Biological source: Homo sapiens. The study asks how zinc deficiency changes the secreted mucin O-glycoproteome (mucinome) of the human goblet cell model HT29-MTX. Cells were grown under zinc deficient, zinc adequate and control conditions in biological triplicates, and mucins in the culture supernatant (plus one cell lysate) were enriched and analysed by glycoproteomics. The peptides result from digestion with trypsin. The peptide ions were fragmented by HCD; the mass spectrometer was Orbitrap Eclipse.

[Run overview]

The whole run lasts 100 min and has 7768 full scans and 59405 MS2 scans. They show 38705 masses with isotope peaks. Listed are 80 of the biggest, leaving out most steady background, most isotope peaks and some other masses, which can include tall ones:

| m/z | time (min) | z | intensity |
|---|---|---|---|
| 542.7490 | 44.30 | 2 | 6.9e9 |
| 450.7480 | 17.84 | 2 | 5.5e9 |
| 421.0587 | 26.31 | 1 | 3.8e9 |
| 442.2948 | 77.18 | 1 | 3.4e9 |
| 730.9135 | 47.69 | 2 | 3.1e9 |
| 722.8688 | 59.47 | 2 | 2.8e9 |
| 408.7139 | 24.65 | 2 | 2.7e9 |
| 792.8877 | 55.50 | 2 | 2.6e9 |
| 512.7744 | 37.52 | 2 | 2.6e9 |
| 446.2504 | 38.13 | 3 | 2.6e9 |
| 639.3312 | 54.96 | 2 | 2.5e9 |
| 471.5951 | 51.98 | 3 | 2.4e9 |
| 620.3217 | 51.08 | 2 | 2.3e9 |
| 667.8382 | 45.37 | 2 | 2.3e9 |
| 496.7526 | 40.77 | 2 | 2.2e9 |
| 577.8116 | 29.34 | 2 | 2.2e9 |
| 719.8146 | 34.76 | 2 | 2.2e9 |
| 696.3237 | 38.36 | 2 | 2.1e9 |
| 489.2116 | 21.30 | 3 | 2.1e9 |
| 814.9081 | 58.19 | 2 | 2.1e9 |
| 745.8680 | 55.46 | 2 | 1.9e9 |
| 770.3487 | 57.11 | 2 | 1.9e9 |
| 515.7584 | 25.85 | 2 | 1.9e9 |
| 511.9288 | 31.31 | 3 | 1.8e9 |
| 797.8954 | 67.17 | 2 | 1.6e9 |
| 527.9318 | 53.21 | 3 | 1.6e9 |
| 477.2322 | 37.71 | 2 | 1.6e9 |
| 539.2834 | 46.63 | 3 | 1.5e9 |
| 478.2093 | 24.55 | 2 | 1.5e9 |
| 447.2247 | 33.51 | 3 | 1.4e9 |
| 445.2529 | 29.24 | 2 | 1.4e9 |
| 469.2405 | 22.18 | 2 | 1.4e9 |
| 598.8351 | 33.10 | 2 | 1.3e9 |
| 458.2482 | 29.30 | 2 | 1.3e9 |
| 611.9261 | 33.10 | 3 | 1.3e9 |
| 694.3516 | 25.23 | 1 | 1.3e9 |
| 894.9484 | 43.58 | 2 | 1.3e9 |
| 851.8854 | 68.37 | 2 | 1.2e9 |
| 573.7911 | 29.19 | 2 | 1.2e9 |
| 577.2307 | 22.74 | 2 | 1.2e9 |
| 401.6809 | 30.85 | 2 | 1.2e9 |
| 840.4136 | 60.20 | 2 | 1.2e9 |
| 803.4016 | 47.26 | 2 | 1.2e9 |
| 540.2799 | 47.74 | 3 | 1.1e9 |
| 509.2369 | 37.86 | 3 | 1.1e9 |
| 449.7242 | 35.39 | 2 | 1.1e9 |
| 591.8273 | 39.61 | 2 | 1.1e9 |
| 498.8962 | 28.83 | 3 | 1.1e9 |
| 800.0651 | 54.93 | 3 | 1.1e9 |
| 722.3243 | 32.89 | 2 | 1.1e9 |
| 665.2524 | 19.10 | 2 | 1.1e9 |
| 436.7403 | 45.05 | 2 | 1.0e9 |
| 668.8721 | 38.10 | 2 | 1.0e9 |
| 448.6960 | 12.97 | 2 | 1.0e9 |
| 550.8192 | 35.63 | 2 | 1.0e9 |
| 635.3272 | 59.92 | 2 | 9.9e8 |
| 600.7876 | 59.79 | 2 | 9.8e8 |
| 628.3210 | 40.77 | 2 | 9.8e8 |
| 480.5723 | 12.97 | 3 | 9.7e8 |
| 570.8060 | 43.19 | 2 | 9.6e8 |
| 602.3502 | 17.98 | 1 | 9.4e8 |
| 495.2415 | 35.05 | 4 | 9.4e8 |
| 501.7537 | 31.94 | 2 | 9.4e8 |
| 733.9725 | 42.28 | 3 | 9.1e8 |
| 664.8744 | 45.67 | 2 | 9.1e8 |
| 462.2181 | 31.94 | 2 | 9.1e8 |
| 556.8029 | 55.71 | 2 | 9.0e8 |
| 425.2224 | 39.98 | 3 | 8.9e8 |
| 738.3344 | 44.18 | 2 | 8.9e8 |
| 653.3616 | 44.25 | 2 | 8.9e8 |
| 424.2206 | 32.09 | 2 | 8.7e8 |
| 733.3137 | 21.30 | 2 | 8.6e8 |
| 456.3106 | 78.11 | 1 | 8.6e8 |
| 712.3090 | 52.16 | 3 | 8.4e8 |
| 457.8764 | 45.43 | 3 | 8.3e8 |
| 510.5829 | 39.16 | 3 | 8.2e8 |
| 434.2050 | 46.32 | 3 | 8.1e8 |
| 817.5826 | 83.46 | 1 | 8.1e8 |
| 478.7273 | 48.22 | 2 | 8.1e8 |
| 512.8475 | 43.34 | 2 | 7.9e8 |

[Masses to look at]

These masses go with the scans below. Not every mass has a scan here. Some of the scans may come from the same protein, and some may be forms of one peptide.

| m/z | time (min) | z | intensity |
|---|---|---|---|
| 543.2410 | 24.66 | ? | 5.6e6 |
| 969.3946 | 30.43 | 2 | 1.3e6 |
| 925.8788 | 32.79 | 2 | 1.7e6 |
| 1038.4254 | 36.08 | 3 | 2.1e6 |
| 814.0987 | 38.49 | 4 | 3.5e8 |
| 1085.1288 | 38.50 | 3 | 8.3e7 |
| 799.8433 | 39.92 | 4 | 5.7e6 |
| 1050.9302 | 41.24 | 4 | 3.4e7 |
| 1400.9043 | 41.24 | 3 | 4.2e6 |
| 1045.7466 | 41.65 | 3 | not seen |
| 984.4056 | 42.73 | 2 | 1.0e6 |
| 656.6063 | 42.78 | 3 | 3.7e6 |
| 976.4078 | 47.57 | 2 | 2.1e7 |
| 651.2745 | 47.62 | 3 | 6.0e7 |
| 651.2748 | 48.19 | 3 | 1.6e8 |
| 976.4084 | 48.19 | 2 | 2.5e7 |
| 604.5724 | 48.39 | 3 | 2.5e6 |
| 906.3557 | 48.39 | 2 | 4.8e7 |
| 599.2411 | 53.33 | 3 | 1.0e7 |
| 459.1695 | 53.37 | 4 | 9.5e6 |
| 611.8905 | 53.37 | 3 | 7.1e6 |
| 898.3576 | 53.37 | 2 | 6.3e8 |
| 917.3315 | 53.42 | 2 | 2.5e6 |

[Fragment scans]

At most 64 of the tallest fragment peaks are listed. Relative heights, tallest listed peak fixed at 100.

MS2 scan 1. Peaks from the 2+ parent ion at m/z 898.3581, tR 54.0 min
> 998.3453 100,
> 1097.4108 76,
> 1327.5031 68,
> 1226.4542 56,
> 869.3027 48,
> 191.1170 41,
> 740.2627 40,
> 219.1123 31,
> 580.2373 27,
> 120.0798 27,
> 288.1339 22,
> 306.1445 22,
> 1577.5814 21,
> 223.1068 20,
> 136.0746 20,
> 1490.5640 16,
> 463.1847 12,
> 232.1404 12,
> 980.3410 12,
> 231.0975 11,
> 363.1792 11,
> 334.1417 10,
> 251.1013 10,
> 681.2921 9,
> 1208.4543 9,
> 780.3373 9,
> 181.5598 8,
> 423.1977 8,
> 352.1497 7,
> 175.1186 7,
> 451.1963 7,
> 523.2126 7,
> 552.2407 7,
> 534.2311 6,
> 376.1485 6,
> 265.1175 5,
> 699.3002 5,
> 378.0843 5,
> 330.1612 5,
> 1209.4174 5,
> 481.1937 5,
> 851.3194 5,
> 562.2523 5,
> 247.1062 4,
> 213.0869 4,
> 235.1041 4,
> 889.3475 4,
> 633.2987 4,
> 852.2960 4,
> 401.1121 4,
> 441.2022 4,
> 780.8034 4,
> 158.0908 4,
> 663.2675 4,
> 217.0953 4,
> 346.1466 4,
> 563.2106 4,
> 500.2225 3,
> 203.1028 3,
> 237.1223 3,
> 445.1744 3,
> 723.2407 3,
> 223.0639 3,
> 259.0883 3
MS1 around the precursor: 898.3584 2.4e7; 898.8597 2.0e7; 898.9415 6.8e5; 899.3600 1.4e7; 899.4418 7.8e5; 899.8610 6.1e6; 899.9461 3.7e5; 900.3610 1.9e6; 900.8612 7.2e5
Fragment matches: 175.12 (y1 +R), 232.14 (y2 +G), 363.18 (y3 +M), 523.21 (y4 +C[Carbamidomethyl]), 580.24 (y5 +G), 740.26 (y6 +C[Carbamidomethyl]), 869.30 (y7 +E), 998.35 (y8 +E), 1097.41 (y9 +V), 1226.45 (y10 +E), 1327.50 (y11 +T), 1490.56 (y12 +Y), 1577.58 (y13 +S), 219.11 (b2 +AF), 306.14 (b3 +S), 699.30 (b6 +YTE), 158.09 (y1-NH3), 563.21 (y5-NH3), 723.24 (y6-NH3), 980.34 (y8-H2O), 1208.45 (y10-H2O), 1209.42 (y10-NH3), 288.13 (b3-H2O), 451.20 (b4-H2O), 552.24 (b5-H2O), 681.29 (b6-H2O), 191.12 (a2), 889.35 (parent-H2O++), 203.10 (TE-CO internal), 213.09 (TE-H2O internal), 223.11 (SY-CO internal), 231.10 (TE internal), 237.12 (YT-CO internal), 247.11 (YT-H2O internal), 251.10 (SY internal), 265.12 (YT internal), 334.14 (SYT-H2O internal), 352.15 (SYT internal), 481.19 (SYTE internal), 120.08 (imm. F), 136.07 (imm. Y)
Shortlist:
1. AFSYTEVEEC[Carbamidomethyl]GC[Carbamidomethyl]MGR (99%)
Source protein: Mucin-5AC (MUC5AC, P98088)

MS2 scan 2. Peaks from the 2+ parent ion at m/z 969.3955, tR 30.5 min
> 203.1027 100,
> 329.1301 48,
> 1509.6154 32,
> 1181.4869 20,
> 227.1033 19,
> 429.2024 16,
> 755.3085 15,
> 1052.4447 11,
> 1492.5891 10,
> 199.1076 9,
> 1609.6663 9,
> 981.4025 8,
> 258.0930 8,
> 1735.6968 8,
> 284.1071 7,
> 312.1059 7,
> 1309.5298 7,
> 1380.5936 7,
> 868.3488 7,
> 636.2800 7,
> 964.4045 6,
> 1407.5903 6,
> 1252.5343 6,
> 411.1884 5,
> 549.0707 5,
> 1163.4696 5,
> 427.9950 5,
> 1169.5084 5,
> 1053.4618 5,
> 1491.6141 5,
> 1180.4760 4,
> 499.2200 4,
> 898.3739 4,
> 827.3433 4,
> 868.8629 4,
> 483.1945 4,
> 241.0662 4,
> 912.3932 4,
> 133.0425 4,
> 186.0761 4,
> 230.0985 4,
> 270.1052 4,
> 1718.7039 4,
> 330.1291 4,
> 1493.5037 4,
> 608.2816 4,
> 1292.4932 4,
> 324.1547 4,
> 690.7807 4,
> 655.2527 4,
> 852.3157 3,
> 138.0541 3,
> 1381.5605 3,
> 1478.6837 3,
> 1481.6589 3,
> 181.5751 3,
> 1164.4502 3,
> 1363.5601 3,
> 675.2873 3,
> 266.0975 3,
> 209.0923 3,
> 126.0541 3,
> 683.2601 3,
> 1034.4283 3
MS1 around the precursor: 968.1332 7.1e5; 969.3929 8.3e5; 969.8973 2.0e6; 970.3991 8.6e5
Fragment matches: 203.10 (y2 +PS), 429.20 (y4 +PE), 1609.67 (y15), 258.09 (b2 +C[Carbamidomethyl]P), 329.13 (b3 +A), 483.19 (b5 +PG), 827.34 (b8 +DTQ), 964.40 (b9 +H), 1180.48 (b11 +SE), 1309.53 (b12 +E), 655.25 (b12++), 690.78 (b13++ +A), 1509.62 (b14 +E), 755.31 (b14++), 1735.70 (b16 +PE), 868.35 (b16++), 411.19 (y4-H2O), 1163.47 (b11-NH3), 1292.49 (b12-NH3), 1491.61 (b14-H2O), 1492.59 (b14-NH3), 1718.70 (b16-NH3), 133.04 (a1), 230.10 (a2), 199.11 (EP-CO internal), 209.09 (EP-H2O internal), 227.10 (EP internal), 324.15 (PEP internal), 330.13 (EEA internal), 499.22 (PGDTQ internal), 636.28 (PGDTQH internal)
Shortlist:
1. C[Carbamidomethyl]PAPGDTQHSEEAEPEPS (99%)
Source protein: Mucin-5AC (MUC5AC, P98088)

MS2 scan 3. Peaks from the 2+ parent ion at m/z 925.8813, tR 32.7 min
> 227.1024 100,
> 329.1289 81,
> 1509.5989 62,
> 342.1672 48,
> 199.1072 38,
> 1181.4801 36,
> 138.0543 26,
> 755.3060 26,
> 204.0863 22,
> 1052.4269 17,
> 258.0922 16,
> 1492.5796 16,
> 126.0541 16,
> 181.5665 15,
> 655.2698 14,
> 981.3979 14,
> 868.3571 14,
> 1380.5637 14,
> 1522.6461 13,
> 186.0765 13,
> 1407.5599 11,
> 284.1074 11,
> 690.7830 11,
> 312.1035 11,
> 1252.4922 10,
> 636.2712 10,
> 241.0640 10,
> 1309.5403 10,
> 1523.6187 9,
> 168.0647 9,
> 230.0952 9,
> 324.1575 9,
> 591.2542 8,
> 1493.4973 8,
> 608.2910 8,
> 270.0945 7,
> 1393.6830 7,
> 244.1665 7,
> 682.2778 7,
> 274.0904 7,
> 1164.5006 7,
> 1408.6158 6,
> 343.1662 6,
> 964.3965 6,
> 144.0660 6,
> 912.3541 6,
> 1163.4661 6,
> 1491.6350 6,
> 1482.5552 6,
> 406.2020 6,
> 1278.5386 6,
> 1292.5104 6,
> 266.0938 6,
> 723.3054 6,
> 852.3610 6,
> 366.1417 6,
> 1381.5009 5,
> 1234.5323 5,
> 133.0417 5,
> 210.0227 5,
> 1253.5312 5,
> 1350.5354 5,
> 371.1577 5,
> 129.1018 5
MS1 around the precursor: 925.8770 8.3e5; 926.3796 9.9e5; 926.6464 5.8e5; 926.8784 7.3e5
Relative to scan 2, this peptide measures about 87.03 Da lighter. Recurring here: scan 2's b2, b3, b9, b12, b13++, b14, b14++ and b16++. Shifted by that mass: scan 2's y4 to 342.17 (y3 here), y15 to 1522.65 (y14 here).
Fragment matches: 342.17 (y3 +PEP), 1253.53 (y11), 1522.65 (y14 +PGD), 258.09 (b2 +C[Carbamidomethyl]P), 329.13 (b3 +A), 964.40 (b9), 1309.54 (b12 +SEE), 655.27 (b12++), 1380.56 (b13 +A), 690.78 (b13++), 1509.60 (b14 +E), 755.31 (b14++), 868.36 (b16++ +PE), 227.10 (y2-H2O), 324.16 (y3-H2O), 1350.54 (y12-H2O), 1407.56 (y13-H2O), 1163.47 (b11-NH3), 1292.51 (b12-NH3), 682.28 (b13-NH3++), 1492.58 (b14-NH3), 133.04 (a1), 230.10 (a2), 371.16 (PGDT internal)
Shortlist:
1. C[Carbamidomethyl]PAPGDTQHSEEAEPEP (99%)
Source protein: Mucin-5AC (MUC5AC, P98088)

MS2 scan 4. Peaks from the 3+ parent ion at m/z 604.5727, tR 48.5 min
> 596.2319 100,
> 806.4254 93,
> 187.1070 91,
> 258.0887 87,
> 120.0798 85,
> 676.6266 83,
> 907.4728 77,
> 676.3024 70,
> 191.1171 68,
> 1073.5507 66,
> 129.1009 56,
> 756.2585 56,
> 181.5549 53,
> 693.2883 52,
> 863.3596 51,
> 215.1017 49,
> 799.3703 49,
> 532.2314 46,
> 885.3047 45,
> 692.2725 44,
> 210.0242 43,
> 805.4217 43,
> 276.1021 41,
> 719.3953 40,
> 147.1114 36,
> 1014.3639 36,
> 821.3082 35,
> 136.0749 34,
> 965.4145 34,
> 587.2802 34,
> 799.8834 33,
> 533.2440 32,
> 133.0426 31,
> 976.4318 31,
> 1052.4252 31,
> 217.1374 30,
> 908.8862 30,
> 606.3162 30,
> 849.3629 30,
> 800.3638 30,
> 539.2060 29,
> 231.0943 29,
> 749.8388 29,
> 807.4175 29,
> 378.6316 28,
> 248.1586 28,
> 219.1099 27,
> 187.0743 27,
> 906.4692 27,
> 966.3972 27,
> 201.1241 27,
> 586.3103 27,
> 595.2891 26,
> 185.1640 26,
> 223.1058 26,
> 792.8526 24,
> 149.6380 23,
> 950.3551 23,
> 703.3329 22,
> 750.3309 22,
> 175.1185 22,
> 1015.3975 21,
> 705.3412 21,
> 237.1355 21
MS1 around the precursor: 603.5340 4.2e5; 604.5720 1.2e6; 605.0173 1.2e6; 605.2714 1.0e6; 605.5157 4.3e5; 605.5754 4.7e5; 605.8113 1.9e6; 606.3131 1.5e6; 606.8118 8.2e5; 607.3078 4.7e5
Against scan 1, this peptide measures about 15.99 Da heavier. Shared peaks include scan 1's b2 and y1. Moved by the same mass: that scan's y4 to 539.21, y5 to 596.23, y6 to 756.26, y7 to 885.30.
Fragment matches: 175.12 (y1 +R), 539.21 (y4 +C[Carbamidomethyl]M[Oxidation]G), 596.23 (y5 +G), 756.26 (y6 +C[Carbamidomethyl]), 378.63 (y6++), 885.30 (y7 +E), 1014.36 (y8 +E), 219.11 (b2 +AF), 532.23 (y5-CH4SO), 821.31 (y7-CH4SO), 191.12 (a2), 120.08 (imm. F), 133.04 (imm. C(cam)), 136.07 (imm. Y)
Shortlist:
1. AFSYTEVEEC[Carbamidomethyl]GC[Carbamidomethyl]M[Oxidation]GR (99%)
Source protein: Mucin-5AC (MUC5AC, P98088)

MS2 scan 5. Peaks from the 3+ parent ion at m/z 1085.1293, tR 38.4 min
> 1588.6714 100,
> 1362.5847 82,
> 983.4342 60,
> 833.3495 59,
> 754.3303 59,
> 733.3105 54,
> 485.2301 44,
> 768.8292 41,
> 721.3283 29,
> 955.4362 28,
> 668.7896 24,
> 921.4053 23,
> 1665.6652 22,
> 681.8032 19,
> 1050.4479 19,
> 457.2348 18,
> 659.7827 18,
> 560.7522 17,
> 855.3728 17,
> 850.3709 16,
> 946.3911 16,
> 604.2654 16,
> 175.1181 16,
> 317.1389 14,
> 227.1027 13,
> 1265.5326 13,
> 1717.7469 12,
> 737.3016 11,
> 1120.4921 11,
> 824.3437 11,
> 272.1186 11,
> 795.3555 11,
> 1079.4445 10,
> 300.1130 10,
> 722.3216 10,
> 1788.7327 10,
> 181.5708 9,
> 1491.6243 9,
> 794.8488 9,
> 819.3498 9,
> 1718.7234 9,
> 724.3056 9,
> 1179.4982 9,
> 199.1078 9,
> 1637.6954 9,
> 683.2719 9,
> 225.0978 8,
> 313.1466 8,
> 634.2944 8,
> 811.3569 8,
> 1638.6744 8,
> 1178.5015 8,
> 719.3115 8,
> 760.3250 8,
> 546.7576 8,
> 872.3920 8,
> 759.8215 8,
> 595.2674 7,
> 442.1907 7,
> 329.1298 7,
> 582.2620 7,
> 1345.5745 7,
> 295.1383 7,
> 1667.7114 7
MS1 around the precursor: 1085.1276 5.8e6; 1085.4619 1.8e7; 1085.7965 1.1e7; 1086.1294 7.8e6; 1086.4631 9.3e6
Fragment matches: 175.12 (y1 +R), 634.29 (y5), 721.33 (y6 +S), 850.37 (y7 +E), 921.41 (y8 +A), 1050.45 (y9 +E), 1178.50 (y10 +Q), 1265.53 (y11 +S), 1362.58 (y12 +P), 681.80 (y12++), 1491.62 (y13 +E), 1588.67 (y14 +P), 794.85 (y14++), 1717.75 (y15 +E), 1788.73 (y16 +A), 317.14 (b2 +RC[Carbamidomethyl]), 485.23 (b4 +PA), 754.33 (b7 +PGD), 855.37 (b8 +T), 983.43 (b9 +Q), 1120.49 (b10 +H), 560.75 (b10++), 604.27 (b11++ +S), 668.79 (b12++ +E), 733.31 (b13++ +E), 768.83 (b14++ +A), 1665.67 (b15 +E), 833.35 (b15++), 946.39 (b17++ +PE), 1345.57 (y12-NH3), 300.11 (b2-NH3), 737.30 (b7-NH3), 595.27 (b11-H2O++), 659.78 (b12-H2O++), 724.31 (b13-H2O++), 759.82 (b14-H2O++), 760.33 (b14-NH3++), 824.34 (b15-H2O++), 457.23 (a4), 955.44 (a9), 1637.70 (a15), 1079.44 (parent-NH3+++), 199.11 (EP-CO internal), 225.10 (HS internal), 227.10 (EP internal), 329.13 (C[Carbamidomethyl]PA internal), 442.19 (EPSQ internal), 795.36 (y14++ 13C), 1179.50 (y10 13C)
Shortlist:
1. RC[Carbamidomethyl]PAPGDTQHSEEAEPEPSQEAESGSWER (99%)
Source protein: Mucin-5AC (MUC5AC, P98088)

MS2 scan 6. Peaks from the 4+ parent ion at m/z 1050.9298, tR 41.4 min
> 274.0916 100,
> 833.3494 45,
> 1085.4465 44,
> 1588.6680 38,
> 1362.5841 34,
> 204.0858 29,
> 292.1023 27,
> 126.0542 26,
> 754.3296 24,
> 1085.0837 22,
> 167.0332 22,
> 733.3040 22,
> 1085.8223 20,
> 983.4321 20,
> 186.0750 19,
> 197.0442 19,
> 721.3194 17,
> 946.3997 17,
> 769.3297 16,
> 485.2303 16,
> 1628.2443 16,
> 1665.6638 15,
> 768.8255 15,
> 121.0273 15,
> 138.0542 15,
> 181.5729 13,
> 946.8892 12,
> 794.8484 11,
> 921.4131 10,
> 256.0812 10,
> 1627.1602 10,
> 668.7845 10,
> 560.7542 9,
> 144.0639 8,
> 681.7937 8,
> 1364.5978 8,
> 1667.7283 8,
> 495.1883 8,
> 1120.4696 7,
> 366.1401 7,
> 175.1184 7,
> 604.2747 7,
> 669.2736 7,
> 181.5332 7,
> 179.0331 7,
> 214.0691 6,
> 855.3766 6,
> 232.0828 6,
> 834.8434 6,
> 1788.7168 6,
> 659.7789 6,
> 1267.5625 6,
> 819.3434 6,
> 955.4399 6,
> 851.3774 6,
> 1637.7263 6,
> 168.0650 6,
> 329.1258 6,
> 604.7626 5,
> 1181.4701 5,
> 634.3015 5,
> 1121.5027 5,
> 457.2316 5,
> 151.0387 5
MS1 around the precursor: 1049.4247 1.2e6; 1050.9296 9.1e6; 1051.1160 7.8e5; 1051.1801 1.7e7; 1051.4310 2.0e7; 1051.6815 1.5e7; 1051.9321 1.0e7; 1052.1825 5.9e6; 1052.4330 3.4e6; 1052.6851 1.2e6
Fragment matches: 175.12 (y1 +R), 634.30 (y5), 721.32 (y6 +S), 921.41 (y8 +AE), 1362.58 (y12), 681.79 (y12++), 1588.67 (y14 +PE), 794.85 (y14++), 485.23 (b4), 754.33 (b7 +PGD), 855.38 (b8 +T), 983.43 (b9 +Q), 560.75 (b10++ +H), 604.27 (b11++ +S), 668.78 (b12++ +E), 733.30 (b13++ +E), 768.83 (b14++ +A), 1665.66 (b15 +E), 833.35 (b15++), 946.40 (b17++ +PE), 659.78 (b12-H2O++), 457.23 (a4), 955.44 (a9), 138.05 (HexNAc fragment oxonium), 144.06 (HexNAc fragment oxonium), 168.07 (HexNAc-2H2O oxonium), 186.08 (HexNAc-H2O oxonium), 204.09 (HexNAc oxonium), 274.09 (NeuAc-H2O oxonium), 292.10 (NeuAc oxonium), 366.14 (HexHexNAc oxonium), 1627.16 (Y0++), 329.13 (C[Carbamidomethyl]PA internal), 769.33 (b14++ 13C)
Shortlist:
1. RC[Carbamidomethyl]PAPGDTQHSEEAEPEPSQEAESGSWER + O-linked sugar of composition HexNAc1Hex1NeuAc2 (+947.323 Da) (site open) (90%)
Source protein: Mucin-5AC (MUC5AC, P98088)

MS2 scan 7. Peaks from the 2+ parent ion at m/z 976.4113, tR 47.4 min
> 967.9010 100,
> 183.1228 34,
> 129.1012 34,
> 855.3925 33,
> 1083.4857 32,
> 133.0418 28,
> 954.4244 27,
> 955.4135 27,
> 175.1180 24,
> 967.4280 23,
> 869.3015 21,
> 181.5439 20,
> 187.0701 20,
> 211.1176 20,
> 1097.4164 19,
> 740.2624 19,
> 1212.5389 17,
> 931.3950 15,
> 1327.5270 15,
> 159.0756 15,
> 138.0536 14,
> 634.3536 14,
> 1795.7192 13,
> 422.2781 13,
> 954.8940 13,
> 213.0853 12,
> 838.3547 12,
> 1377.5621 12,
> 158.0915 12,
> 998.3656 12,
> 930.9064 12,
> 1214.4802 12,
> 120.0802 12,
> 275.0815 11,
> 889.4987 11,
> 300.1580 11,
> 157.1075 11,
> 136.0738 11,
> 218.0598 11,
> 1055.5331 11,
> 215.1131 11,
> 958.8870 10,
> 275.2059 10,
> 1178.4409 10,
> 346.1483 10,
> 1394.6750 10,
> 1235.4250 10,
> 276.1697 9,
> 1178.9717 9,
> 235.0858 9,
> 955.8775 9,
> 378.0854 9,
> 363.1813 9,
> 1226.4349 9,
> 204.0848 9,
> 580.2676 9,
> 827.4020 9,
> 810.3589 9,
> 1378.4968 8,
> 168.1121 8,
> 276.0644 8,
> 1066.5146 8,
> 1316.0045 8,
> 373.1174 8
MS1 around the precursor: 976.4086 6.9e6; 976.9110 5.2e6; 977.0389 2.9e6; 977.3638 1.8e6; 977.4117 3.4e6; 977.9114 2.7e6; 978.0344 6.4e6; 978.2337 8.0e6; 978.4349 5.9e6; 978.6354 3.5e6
Compared with scan 1, this peptide measures about 156.11 Da heavier. The peaks in common include that scan's y1, y3, y6, y7, y8, y9 and y11. Shifted by that mass: that scan's b6 to 855.39 (b7 here).
Fragment matches: 175.12 (y1 +R), 363.18 (y3 +MG), 740.26 (y6 +C[Carbamidomethyl]GC[Carbamidomethyl]), 869.30 (y7 +E), 998.37 (y8 +E), 1097.42 (y9 +V), 1327.53 (y11 +TE), 1795.72 (y15), 855.39 (b7), 1212.54 (b10 +VEE), 157.11 (y1-H2O), 158.09 (y1-NH3), 215.11 (y2-NH3), 346.15 (y3-NH3), 211.12 (b2-NH3), 827.40 (a7), 967.90 (parent-NH3++), 120.08 (imm. F), 133.04 (imm. C(cam)), 136.07 (imm. Y)
Shortlist:
1. RAFSYTEVEEC[Carbamidomethyl]GC[Carbamidomethyl]MGR (99%)
Source protein: Mucin-5AC (MUC5AC, P98088)

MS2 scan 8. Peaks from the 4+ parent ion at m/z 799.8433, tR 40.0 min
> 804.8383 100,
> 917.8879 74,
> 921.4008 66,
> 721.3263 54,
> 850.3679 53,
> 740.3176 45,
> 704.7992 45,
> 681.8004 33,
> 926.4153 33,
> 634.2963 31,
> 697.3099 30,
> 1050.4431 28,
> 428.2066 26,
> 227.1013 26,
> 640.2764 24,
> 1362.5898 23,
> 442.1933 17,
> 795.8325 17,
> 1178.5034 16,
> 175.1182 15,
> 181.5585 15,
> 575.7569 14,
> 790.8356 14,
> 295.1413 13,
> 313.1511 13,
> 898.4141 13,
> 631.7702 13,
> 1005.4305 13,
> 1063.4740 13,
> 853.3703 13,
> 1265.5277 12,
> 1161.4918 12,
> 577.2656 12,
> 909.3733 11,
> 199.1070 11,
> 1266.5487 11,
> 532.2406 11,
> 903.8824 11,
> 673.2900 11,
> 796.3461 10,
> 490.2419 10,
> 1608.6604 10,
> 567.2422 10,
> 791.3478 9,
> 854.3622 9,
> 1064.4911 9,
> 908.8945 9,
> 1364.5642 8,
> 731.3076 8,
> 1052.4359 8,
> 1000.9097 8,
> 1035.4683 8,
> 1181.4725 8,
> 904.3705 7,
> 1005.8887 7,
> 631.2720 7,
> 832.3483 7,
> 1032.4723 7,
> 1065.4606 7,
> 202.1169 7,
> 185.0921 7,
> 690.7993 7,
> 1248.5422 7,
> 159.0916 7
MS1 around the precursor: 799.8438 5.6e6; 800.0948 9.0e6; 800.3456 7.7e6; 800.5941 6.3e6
Against scan 5, this peptide measures about 57.02 Da lighter. Shared peaks include that scan's y6, y7, y8, y9, y10, y11, y12 and y12++. Shifted by that mass, divided by the ion's charge: scan 5's b4 to 428.21, b7 to 697.31, b9 to 926.42, b10 to 1063.47, b10++ to 532.24.
Fragment matches: 175.12 (y1 +R), 490.24 (y3 +WE), 577.27 (y4 +S), 634.30 (y5 +G), 721.33 (y6 +S), 850.37 (y7 +E), 921.40 (y8 +A), 1050.44 (y9 +E), 1178.50 (y10 +Q), 1265.53 (y11 +S), 1362.59 (y12 +P), 681.80 (y12++), 428.21 (b4), 697.31 (b7 +PGD), 926.42 (b9 +TQ), 1063.47 (b10 +H), 532.24 (b10++), 575.76 (b11++ +S), 640.28 (b12++ +E), 704.80 (b13++ +E), 740.32 (b14++ +A), 1608.66 (b15 +E), 804.84 (b15++), 853.37 (b16++ +P), 917.89 (b17++ +E), 832.35 (y7-H2O), 904.37 (y8-NH3), 1161.49 (y10-NH3), 673.29 (y12-NH3++), 567.24 (b11-NH3++), 631.27 (b12-H2O++), 631.77 (b12-NH3++), 731.31 (b14-H2O++), 795.83 (b15-H2O++), 898.41 (a9), 185.09 (PS internal), 199.11 (EP-CO internal), 227.10 (EP internal), 295.14 (PSQ-H2O internal), 313.15 (PSQ internal), 442.19 (EPSQ internal), 159.09 (imm. W)
Shortlist:
1. RCPAPGDTQHSEEAEPEPSQEAESGSWER (99%)
Source protein: Mucin-5AC (MUC5AC, P98088)

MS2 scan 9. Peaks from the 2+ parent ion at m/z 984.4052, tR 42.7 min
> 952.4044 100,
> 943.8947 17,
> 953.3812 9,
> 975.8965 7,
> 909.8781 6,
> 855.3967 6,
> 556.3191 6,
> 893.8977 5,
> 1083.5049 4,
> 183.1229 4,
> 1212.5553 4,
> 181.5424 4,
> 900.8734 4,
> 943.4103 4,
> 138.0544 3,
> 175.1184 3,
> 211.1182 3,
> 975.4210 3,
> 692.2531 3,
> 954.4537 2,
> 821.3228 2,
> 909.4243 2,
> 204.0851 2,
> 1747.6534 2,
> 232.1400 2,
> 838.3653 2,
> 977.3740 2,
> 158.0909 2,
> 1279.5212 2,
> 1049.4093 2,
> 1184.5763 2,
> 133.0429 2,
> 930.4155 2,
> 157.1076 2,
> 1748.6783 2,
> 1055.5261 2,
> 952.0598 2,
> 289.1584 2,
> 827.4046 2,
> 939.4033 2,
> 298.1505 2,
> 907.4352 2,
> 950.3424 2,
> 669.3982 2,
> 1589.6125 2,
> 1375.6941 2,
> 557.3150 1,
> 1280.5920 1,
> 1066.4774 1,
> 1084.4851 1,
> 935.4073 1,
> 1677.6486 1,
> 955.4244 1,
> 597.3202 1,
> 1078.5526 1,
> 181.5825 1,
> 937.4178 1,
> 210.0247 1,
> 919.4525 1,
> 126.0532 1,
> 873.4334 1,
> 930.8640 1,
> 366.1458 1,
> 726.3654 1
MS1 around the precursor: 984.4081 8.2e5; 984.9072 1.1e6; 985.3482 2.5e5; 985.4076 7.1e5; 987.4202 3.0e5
Compared with scan 7, this peptide measures about 15.99 Da heavier. The peaks in common include scan 7's b7, b10 and y1.
Fragment matches: 175.12 (y1 +R), 232.14 (y2 +G), 726.37 (b6), 855.40 (b7 +E), 954.45 (b8 +V), 1083.50 (b9 +E), 1212.56 (b10 +E), 1589.61 (b13 +C[Carbamidomethyl]GC[Carbamidomethyl]), 157.11 (y1-H2O), 158.09 (y1-NH3), 692.25 (y6-CH4SO), 950.34 (y8-CH4SO), 1049.41 (y9-CH4SO), 211.12 (b2-NH3), 838.37 (b7-NH3), 1066.48 (b9-NH3), 827.40 (a7), 952.40 (parent-CH4SO++), 975.90 (parent-NH3++), 133.04 (imm. C(cam))
Shortlist:
1. RAFSYTEVEEC[Carbamidomethyl]GC[Carbamidomethyl]M[Oxidation]GR (90%)
Source protein: Mucin-5AC (MUC5AC, P98088)

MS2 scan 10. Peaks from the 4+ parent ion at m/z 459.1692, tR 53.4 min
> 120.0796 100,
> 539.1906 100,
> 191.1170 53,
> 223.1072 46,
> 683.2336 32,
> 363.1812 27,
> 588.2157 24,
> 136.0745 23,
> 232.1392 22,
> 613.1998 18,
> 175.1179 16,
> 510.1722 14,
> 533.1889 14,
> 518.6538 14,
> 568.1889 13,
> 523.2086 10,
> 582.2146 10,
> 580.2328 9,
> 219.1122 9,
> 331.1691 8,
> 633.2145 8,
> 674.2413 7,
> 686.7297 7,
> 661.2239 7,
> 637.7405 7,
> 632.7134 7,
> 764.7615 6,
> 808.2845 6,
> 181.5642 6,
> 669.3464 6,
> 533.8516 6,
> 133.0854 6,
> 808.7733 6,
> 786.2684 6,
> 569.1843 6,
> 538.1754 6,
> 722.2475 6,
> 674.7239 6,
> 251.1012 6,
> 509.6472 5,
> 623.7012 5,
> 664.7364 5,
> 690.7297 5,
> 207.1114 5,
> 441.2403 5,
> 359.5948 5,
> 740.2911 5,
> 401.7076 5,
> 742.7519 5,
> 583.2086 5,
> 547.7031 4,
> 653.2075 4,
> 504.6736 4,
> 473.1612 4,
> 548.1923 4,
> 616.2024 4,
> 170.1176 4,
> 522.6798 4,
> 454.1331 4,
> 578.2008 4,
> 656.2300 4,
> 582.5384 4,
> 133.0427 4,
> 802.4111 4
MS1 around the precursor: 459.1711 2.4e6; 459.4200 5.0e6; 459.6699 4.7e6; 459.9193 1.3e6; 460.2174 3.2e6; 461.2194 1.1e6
Compared with scan 1, this peptide measures about 37.95 Da heavier. Shared peaks include scan 1's b2, y1, y2, y3, y4 and y5.
Fragment matches: 175.12 (y1 +R), 232.14 (y2 +G), 363.18 (y3 +M), 523.21 (y4 +C[Carbamidomethyl]), 580.23 (y5 +G), 454.13 (y7++ +E[Cation:Ca]C[Carbamidomethyl]), 518.65 (y8++ +E), 568.19 (y9++ +V), 632.71 (y10++ +E), 683.23 (y11++ +T), 764.76 (y12++ +Y), 808.28 (y13++ +S), 219.11 (b2 +AF), 509.65 (y8-H2O++), 623.70 (y10-H2O++), 674.72 (y11-NH3++), 191.12 (a2), 223.11 (SY-CO internal), 251.10 (SY internal), 120.08 (imm. F), 133.04 (imm. C(cam)), 136.07 (imm. Y), 633.21 (y10++ 13C)
Shortlist:
1. AFSYTEVEEC[Carbamidomethyl]GC[Carbamidomethyl]MGR + a calcium ion in place of two protons (+37.947 Da) (site open) (90%)
Source protein: Mucin-5AC (MUC5AC, P98088)

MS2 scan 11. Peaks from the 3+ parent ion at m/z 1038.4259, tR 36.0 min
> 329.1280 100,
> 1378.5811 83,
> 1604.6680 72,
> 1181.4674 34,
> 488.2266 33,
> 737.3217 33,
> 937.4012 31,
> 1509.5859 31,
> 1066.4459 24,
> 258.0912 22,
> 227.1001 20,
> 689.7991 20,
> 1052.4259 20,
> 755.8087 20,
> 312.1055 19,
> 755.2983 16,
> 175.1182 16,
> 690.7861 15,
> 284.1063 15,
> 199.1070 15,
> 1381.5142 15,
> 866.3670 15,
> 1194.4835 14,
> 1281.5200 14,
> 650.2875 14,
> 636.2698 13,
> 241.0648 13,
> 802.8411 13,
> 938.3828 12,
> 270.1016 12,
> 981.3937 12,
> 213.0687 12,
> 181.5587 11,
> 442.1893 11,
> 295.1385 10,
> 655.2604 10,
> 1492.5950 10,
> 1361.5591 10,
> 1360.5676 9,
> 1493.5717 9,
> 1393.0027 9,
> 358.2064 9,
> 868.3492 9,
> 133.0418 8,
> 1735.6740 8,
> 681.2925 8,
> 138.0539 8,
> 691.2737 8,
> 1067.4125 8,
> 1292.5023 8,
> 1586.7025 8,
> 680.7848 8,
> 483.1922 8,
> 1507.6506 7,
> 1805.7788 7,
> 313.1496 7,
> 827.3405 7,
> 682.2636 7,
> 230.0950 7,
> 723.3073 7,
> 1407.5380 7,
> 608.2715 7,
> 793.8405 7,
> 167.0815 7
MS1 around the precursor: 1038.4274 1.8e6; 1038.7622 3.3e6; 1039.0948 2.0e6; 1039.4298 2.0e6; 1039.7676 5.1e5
Compared with scan 2, this peptide measures about 1175.48 Da heavier. Recurring here: scan 2's b3, b8, b12++, b13++, b14, b14++, b16 and b16++. Shifted by that mass: that scan's y2 to 1378.58 (y12 here), y4 to 1604.67 (y14 here).
Fragment matches: 175.12 (y1 +R), 650.29 (y5), 737.32 (y6 +S), 866.37 (y7 +E), 937.40 (y8 +A), 1066.45 (y9 +E), 1194.48 (y10 +Q), 1281.52 (y11 +S), 1378.58 (y12 +P), 689.80 (y12++), 1507.65 (y13 +E), 1604.67 (y14 +P), 802.84 (y14++), 258.09 (b2 +C[Carbamidomethyl]P), 329.13 (b3 +A), 827.34 (b8), 655.26 (b12++), 690.79 (b13++ +A), 1509.59 (b14 +E), 755.30 (b14++), 1735.67 (b16 +PE), 868.35 (b16++), 488.23 (y3-H2O), 1360.57 (y12-H2O), 1361.56 (y12-NH3), 680.78 (y12-H2O++), 681.29 (y12-NH3++), 1586.70 (y14-H2O), 793.84 (y14-H2O++), 1292.50 (b12-NH3), 682.26 (b13-NH3++), 133.04 (a1), 230.10 (a2), 295.14 (PSQ-H2O internal), 313.15 (PSQ internal), 636.27 (PGDTQH internal)
Shortlist:
1. C[Carbamidomethyl]PAPGDTQHSEEAEPEPSQEAESGSW[Oxidation]ER (70%)
Source protein: Mucin-5AC (MUC5AC, P98088), if the peptide is right

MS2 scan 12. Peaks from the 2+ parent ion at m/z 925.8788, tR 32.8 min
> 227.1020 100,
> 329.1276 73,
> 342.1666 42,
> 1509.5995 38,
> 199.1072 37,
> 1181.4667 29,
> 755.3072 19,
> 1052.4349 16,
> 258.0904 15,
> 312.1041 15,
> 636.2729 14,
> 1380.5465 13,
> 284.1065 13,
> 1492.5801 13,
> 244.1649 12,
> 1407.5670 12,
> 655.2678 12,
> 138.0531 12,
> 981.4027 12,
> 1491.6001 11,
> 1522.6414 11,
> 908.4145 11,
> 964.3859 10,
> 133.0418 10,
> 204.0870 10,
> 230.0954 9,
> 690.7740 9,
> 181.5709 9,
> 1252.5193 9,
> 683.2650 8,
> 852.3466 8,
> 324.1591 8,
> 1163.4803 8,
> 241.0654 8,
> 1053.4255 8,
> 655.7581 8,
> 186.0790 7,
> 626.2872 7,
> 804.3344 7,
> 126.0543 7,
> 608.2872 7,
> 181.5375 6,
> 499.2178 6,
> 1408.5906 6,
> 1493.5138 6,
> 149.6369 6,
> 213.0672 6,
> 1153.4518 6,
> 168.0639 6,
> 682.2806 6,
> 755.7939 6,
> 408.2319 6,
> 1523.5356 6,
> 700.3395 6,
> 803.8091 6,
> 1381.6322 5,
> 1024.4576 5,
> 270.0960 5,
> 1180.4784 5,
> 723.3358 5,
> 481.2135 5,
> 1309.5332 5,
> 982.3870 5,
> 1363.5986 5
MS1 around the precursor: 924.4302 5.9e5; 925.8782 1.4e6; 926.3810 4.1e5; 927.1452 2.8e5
The same precursor as scan 3 and at about the same time. Shared peaks include that scan's b12, b12++, b13, b13++, b14, b14++, y3 and y14.
Fragment matches: 342.17 (y3 +PEP), 1522.64 (y14), 258.09 (b2 +C[Carbamidomethyl]P), 329.13 (b3 +A), 964.39 (b9), 1180.48 (b11 +SE), 1309.53 (b12 +E), 655.27 (b12++), 1380.55 (b13 +A), 690.77 (b13++), 1509.60 (b14 +E), 755.31 (b14++), 227.10 (y2-H2O), 324.16 (y3-H2O), 1407.57 (y13-H2O), 1491.60 (b14-H2O), 1492.58 (b14-NH3), 133.04 (a1), 230.10 (a2), 499.22 (PGDTQ internal), 636.27 (PGDTQH internal)
Shortlist:
1. C[Carbamidomethyl]PAPGDTQHSEEAEPEP (90%)
Source protein: Mucin-5AC (MUC5AC, P98088)

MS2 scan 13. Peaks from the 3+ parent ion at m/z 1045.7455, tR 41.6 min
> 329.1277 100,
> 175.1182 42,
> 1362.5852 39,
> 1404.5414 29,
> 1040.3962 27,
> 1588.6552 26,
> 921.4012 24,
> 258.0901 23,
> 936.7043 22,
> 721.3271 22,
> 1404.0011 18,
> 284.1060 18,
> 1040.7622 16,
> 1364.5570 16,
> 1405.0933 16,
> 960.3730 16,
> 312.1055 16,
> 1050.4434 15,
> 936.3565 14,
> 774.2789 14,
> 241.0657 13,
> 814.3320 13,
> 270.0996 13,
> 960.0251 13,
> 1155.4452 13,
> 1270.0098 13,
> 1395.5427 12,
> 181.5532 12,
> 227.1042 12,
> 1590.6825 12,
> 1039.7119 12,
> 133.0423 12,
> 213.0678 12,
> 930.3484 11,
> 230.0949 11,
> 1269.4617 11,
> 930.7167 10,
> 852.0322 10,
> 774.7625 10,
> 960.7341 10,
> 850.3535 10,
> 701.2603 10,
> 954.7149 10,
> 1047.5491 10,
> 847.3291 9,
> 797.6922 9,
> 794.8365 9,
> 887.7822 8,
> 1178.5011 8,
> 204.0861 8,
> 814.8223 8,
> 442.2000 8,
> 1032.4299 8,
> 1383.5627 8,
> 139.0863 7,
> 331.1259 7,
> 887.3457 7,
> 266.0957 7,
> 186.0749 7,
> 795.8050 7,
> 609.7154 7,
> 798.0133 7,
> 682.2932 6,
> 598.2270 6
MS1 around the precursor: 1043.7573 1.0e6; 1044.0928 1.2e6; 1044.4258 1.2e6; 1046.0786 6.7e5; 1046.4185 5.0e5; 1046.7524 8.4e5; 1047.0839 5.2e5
Fragment matches: 175.12 (y1 +R), 721.33 (y6), 921.40 (y8 +AE), 1050.44 (y9 +E), 1178.50 (y10 +Q), 1362.59 (y12 +PS), 794.84 (y14++ +PE), 258.09 (b2 +C[Carbamidomethyl]P), 329.13 (b3 +A), 598.23 (b6 +PGD), 609.72 (b11++), 774.28 (b14++ +EAE), 1032.43 (y9-H2O), 1395.54 (y25-NH3++), 133.04 (a1), 230.09 (a2)
Shortlist:
1. C[Carbamidomethyl]PAPGDTQHSEEAEPEPSQEAESGSWER and a calcium ion in place of two protons (+37.947 Da), position not fixed by the fragments (40%)
Source protein: Mucin-5AC (MUC5AC, P98088), if the peptide is right

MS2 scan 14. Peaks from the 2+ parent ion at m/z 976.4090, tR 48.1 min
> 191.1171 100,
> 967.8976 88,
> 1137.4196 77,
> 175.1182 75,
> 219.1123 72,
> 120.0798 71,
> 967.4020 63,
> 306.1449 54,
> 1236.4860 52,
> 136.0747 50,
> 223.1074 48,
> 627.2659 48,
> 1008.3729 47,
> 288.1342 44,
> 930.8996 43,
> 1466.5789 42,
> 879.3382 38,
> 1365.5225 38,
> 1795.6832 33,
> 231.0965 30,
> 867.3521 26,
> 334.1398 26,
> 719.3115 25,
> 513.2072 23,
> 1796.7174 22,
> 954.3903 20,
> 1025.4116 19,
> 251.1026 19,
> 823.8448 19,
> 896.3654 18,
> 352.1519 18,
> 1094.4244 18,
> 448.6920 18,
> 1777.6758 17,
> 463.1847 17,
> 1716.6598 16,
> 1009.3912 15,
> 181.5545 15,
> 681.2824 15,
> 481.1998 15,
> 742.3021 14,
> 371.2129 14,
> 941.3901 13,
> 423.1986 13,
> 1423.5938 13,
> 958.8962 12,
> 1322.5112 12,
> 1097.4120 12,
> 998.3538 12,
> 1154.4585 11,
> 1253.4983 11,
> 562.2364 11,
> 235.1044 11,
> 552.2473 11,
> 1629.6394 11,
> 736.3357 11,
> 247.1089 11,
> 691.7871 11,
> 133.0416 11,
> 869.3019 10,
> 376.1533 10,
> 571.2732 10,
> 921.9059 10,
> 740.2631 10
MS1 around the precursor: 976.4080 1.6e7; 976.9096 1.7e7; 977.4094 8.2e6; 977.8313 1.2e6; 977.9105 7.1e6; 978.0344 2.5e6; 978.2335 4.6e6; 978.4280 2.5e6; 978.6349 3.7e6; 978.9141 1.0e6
Compared with scan 1, the neutral mass is about 156.10 Da heavier. Recurring here: scan 1's b2, b3 and y1. Moved by the same mass: that scan's y5 to 736.34 (y6 here), y6 to 896.37 (y7 here), y7 to 1025.41 (y8 here), y8 to 1154.46 (y9 here), y9 to 1253.50 (y10 here).
Fragment matches: 175.12 (y1 +R), 736.34 (y6), 896.37 (y7 +C[Carbamidomethyl]), 1025.41 (y8 +E), 513.21 (y8++), 1154.46 (y9 +E), 1253.50 (y10 +V), 627.27 (y10++), 691.79 (y11++ +E), 742.30 (y12++ +T), 823.84 (y13++ +Y), 867.35 (y14++ +S), 219.11 (b2 +AF), 306.14 (b3 +S), 1777.68 (b15), 371.21 (y3-NH3), 719.31 (y6-NH3), 879.34 (y7-NH3), 1008.37 (y8-NH3), 1137.42 (y9-NH3), 1236.49 (y10-NH3), 1365.52 (y11-NH3), 1466.58 (y12-NH3), 1629.64 (y13-NH3), 1716.66 (y14-NH3), 288.13 (b3-H2O), 552.25 (b5-H2O), 681.28 (b6-H2O), 191.12 (a2), 967.40 (parent-H2O++), 967.90 (parent-NH3++), 223.11 (SY-CO internal), 231.10 (TE internal), 251.10 (SY internal), 334.14 (SYT-H2O internal), 352.15 (SYT internal), 120.08 (imm. F), 133.04 (imm. C(cam)), 136.07 (imm. Y)
Shortlist:
1. AFSYTEVEEC[Carbamidomethyl]GC[Carbamidomethyl]MGRR (99%)
Source protein: Mucin-5AC (MUC5AC, P98088)

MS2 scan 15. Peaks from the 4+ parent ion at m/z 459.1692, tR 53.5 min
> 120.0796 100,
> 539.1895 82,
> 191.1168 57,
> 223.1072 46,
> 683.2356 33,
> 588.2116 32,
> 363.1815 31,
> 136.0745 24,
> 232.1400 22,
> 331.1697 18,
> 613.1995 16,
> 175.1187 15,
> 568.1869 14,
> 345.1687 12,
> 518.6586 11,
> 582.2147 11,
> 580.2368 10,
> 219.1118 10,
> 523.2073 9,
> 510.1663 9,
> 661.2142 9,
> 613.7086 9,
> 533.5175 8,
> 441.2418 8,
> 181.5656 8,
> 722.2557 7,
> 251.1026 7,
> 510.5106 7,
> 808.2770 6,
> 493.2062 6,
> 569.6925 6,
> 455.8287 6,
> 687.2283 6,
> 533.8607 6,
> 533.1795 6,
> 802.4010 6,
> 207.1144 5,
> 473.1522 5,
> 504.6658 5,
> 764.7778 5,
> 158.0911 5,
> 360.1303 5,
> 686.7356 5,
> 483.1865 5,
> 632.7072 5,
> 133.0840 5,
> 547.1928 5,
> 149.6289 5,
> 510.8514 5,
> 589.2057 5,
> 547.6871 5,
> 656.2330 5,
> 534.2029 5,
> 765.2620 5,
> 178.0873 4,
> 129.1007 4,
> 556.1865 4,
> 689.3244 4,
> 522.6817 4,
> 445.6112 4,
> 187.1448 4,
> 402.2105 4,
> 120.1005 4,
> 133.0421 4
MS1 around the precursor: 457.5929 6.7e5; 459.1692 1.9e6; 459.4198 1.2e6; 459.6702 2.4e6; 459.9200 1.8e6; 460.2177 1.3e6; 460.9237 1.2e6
The same precursor as scan 10 and at about the same time. Recurring here: scan 10's y4, y5, y8++, y9++, y10++, y11++, y12++ and y13++.
Fragment matches: 175.12 (y1 +R), 232.14 (y2 +G), 363.18 (y3 +M), 523.21 (y4 +C[Carbamidomethyl]), 580.24 (y5 +G), 518.66 (y8++ +EE[Cation:Ca]C[Carbamidomethyl]), 568.19 (y9++ +V), 632.71 (y10++ +E), 683.24 (y11++ +T), 764.78 (y12++ +Y), 808.28 (y13++ +S), 219.11 (b2 +AF), 158.09 (y1-NH3), 345.17 (y3-H2O), 445.61 (y7-NH3++), 191.12 (a2), 223.11 (SY-CO internal), 251.10 (SY internal), 120.08 (imm. F), 133.04 (imm. C(cam)), 136.07 (imm. Y)
Shortlist:
1. AFSYTEVEEC[Carbamidomethyl]GC[Carbamidomethyl]MGR plus a calcium ion in place of two protons (+37.947 Da), site not determined (90%)
Source protein: Mucin-5AC (MUC5AC, P98088)

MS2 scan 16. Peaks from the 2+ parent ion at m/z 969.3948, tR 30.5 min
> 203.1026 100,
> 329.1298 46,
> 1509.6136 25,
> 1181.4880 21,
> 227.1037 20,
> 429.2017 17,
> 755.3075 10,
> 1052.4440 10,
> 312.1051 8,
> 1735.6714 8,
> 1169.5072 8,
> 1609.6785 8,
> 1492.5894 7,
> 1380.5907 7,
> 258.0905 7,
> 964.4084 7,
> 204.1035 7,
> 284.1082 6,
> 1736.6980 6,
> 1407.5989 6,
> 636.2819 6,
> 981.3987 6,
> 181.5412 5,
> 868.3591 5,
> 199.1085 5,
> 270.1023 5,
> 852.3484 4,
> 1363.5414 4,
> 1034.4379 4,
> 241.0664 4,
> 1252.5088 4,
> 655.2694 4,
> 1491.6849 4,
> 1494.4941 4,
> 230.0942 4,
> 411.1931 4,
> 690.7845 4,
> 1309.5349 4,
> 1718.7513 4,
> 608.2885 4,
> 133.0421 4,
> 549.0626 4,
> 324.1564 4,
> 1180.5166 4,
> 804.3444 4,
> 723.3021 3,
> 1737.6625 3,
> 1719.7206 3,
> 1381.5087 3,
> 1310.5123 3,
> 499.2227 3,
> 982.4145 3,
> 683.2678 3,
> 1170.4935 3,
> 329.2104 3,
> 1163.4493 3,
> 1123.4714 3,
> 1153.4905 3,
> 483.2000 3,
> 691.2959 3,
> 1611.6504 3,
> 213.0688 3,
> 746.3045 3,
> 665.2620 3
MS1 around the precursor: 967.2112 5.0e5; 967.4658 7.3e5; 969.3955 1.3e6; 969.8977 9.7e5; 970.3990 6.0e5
The same precursor as scan 2 and at about the same time. Recurring here: that scan's b13++, b14, b14++, b16, b16++, y2, y4 and y15.
Fragment matches: 203.10 (y2 +PS), 429.20 (y4 +PE), 1609.68 (y15), 258.09 (b2 +C[Carbamidomethyl]P), 329.13 (b3 +A), 483.20 (b5 +PG), 964.41 (b9), 1309.53 (b12 +SEE), 655.27 (b12++), 690.78 (b13++ +A), 1509.61 (b14 +E), 755.31 (b14++), 1735.67 (b16 +PE), 868.36 (b16++), 411.19 (y4-H2O), 1163.45 (b11-NH3), 1363.54 (b13-NH3), 1492.59 (b14-NH3), 746.30 (b14-H2O++), 133.04 (a1), 230.09 (a2), 199.11 (EP-CO internal), 227.10 (EP internal), 324.16 (PEP internal), 499.22 (PGDTQ internal), 636.28 (PGDTQH internal), 204.10 (y2 13C)
Shortlist:
1. C[Carbamidomethyl]PAPGDTQHSEEAEPEPS (90%)
Source protein: Mucin-5AC (MUC5AC, P98088)

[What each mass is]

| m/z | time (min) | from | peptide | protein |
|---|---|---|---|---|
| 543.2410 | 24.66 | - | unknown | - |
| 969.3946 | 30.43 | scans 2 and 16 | C[Carbamidomethyl]PAPGDTQHSEEAEPEPS | MUC5AC |
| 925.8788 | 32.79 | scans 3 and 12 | C[Carbamidomethyl]PAPGDTQHSEEAEPEP | MUC5AC |
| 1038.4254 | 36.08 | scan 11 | C[Carbamidomethyl]PAPGDTQHSEEAEPEPSQEAESGSW[Oxidation]ER (uncertain) | MUC5AC, if the peptide is right |
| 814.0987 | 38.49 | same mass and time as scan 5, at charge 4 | RC[Carbamidomethyl]PAPGDTQHSEEAEPEPSQEAESGSWER | MUC5AC |
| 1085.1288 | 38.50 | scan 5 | RC[Carbamidomethyl]PAPGDTQHSEEAEPEPSQEAESGSWER | MUC5AC |
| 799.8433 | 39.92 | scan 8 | RCPAPGDTQHSEEAEPEPSQEAESGSWER | MUC5AC |
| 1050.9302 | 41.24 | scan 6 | RC[Carbamidomethyl]PAPGDTQHSEEAEPEPSQEAESGSWER + O-linked sugar of composition HexNAc1Hex1NeuAc2 (+947.323 Da) (site open) | MUC5AC |
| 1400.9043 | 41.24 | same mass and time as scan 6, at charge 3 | RC[Carbamidomethyl]PAPGDTQHSEEAEPEPSQEAESGSWER with O-linked sugar of composition HexNAc1Hex1NeuAc2 (+947.323 Da); the site is not settled | MUC5AC |
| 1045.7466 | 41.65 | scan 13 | C[Carbamidomethyl]PAPGDTQHSEEAEPEPSQEAESGSWER and a calcium ion in place of two protons (+37.947 Da), position not fixed by the fragments (only a guess) | MUC5AC, if the peptide is right |
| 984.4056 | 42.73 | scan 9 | RAFSYTEVEEC[Carbamidomethyl]GC[Carbamidomethyl]M[Oxidation]GR | MUC5AC |
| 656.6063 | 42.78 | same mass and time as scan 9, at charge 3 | RAFSYTEVEEC[Carbamidomethyl]GC[Carbamidomethyl]M[Oxidation]GR | MUC5AC |
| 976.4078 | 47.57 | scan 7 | RAFSYTEVEEC[Carbamidomethyl]GC[Carbamidomethyl]MGR | MUC5AC |
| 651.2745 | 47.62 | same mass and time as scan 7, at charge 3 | RAFSYTEVEEC[Carbamidomethyl]GC[Carbamidomethyl]MGR | MUC5AC |
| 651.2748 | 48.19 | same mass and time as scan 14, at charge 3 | AFSYTEVEEC[Carbamidomethyl]GC[Carbamidomethyl]MGRR | MUC5AC |
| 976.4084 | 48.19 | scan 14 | AFSYTEVEEC[Carbamidomethyl]GC[Carbamidomethyl]MGRR | MUC5AC |
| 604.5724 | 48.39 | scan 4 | AFSYTEVEEC[Carbamidomethyl]GC[Carbamidomethyl]M[Oxidation]GR | MUC5AC |
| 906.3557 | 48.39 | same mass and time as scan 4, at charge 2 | AFSYTEVEEC[Carbamidomethyl]GC[Carbamidomethyl]M[Oxidation]GR | MUC5AC |
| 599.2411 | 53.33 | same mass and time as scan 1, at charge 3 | AFSYTEVEEC[Carbamidomethyl]GC[Carbamidomethyl]MGR | MUC5AC |
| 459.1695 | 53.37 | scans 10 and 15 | AFSYTEVEEC[Carbamidomethyl]GC[Carbamidomethyl]MGR and a calcium ion in place of two protons (+37.947 Da), position not fixed by the fragments | MUC5AC |
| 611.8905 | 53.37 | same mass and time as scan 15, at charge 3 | AFSYTEVEEC[Carbamidomethyl]GC[Carbamidomethyl]MGR with a calcium ion in place of two protons (+37.947 Da); the site is not settled | MUC5AC |
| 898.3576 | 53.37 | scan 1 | AFSYTEVEEC[Carbamidomethyl]GC[Carbamidomethyl]MGR | MUC5AC |
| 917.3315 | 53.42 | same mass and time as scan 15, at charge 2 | AFSYTEVEEC[Carbamidomethyl]GC[Carbamidomethyl]MGR with a calcium ion in place of two protons (+37.947 Da) (unlocalised) | MUC5AC |

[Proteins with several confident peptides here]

- Scans 1, 2, 3, 4, 5, 6, 7, 8, 9, 10, 12, 14, 15 and 16: 6 peptides of Mucin-5AC (MUC5AC, P98088). These scans cover residues 5602-5646 of its 5654 residues. Scans 11 and 13 may belong here too.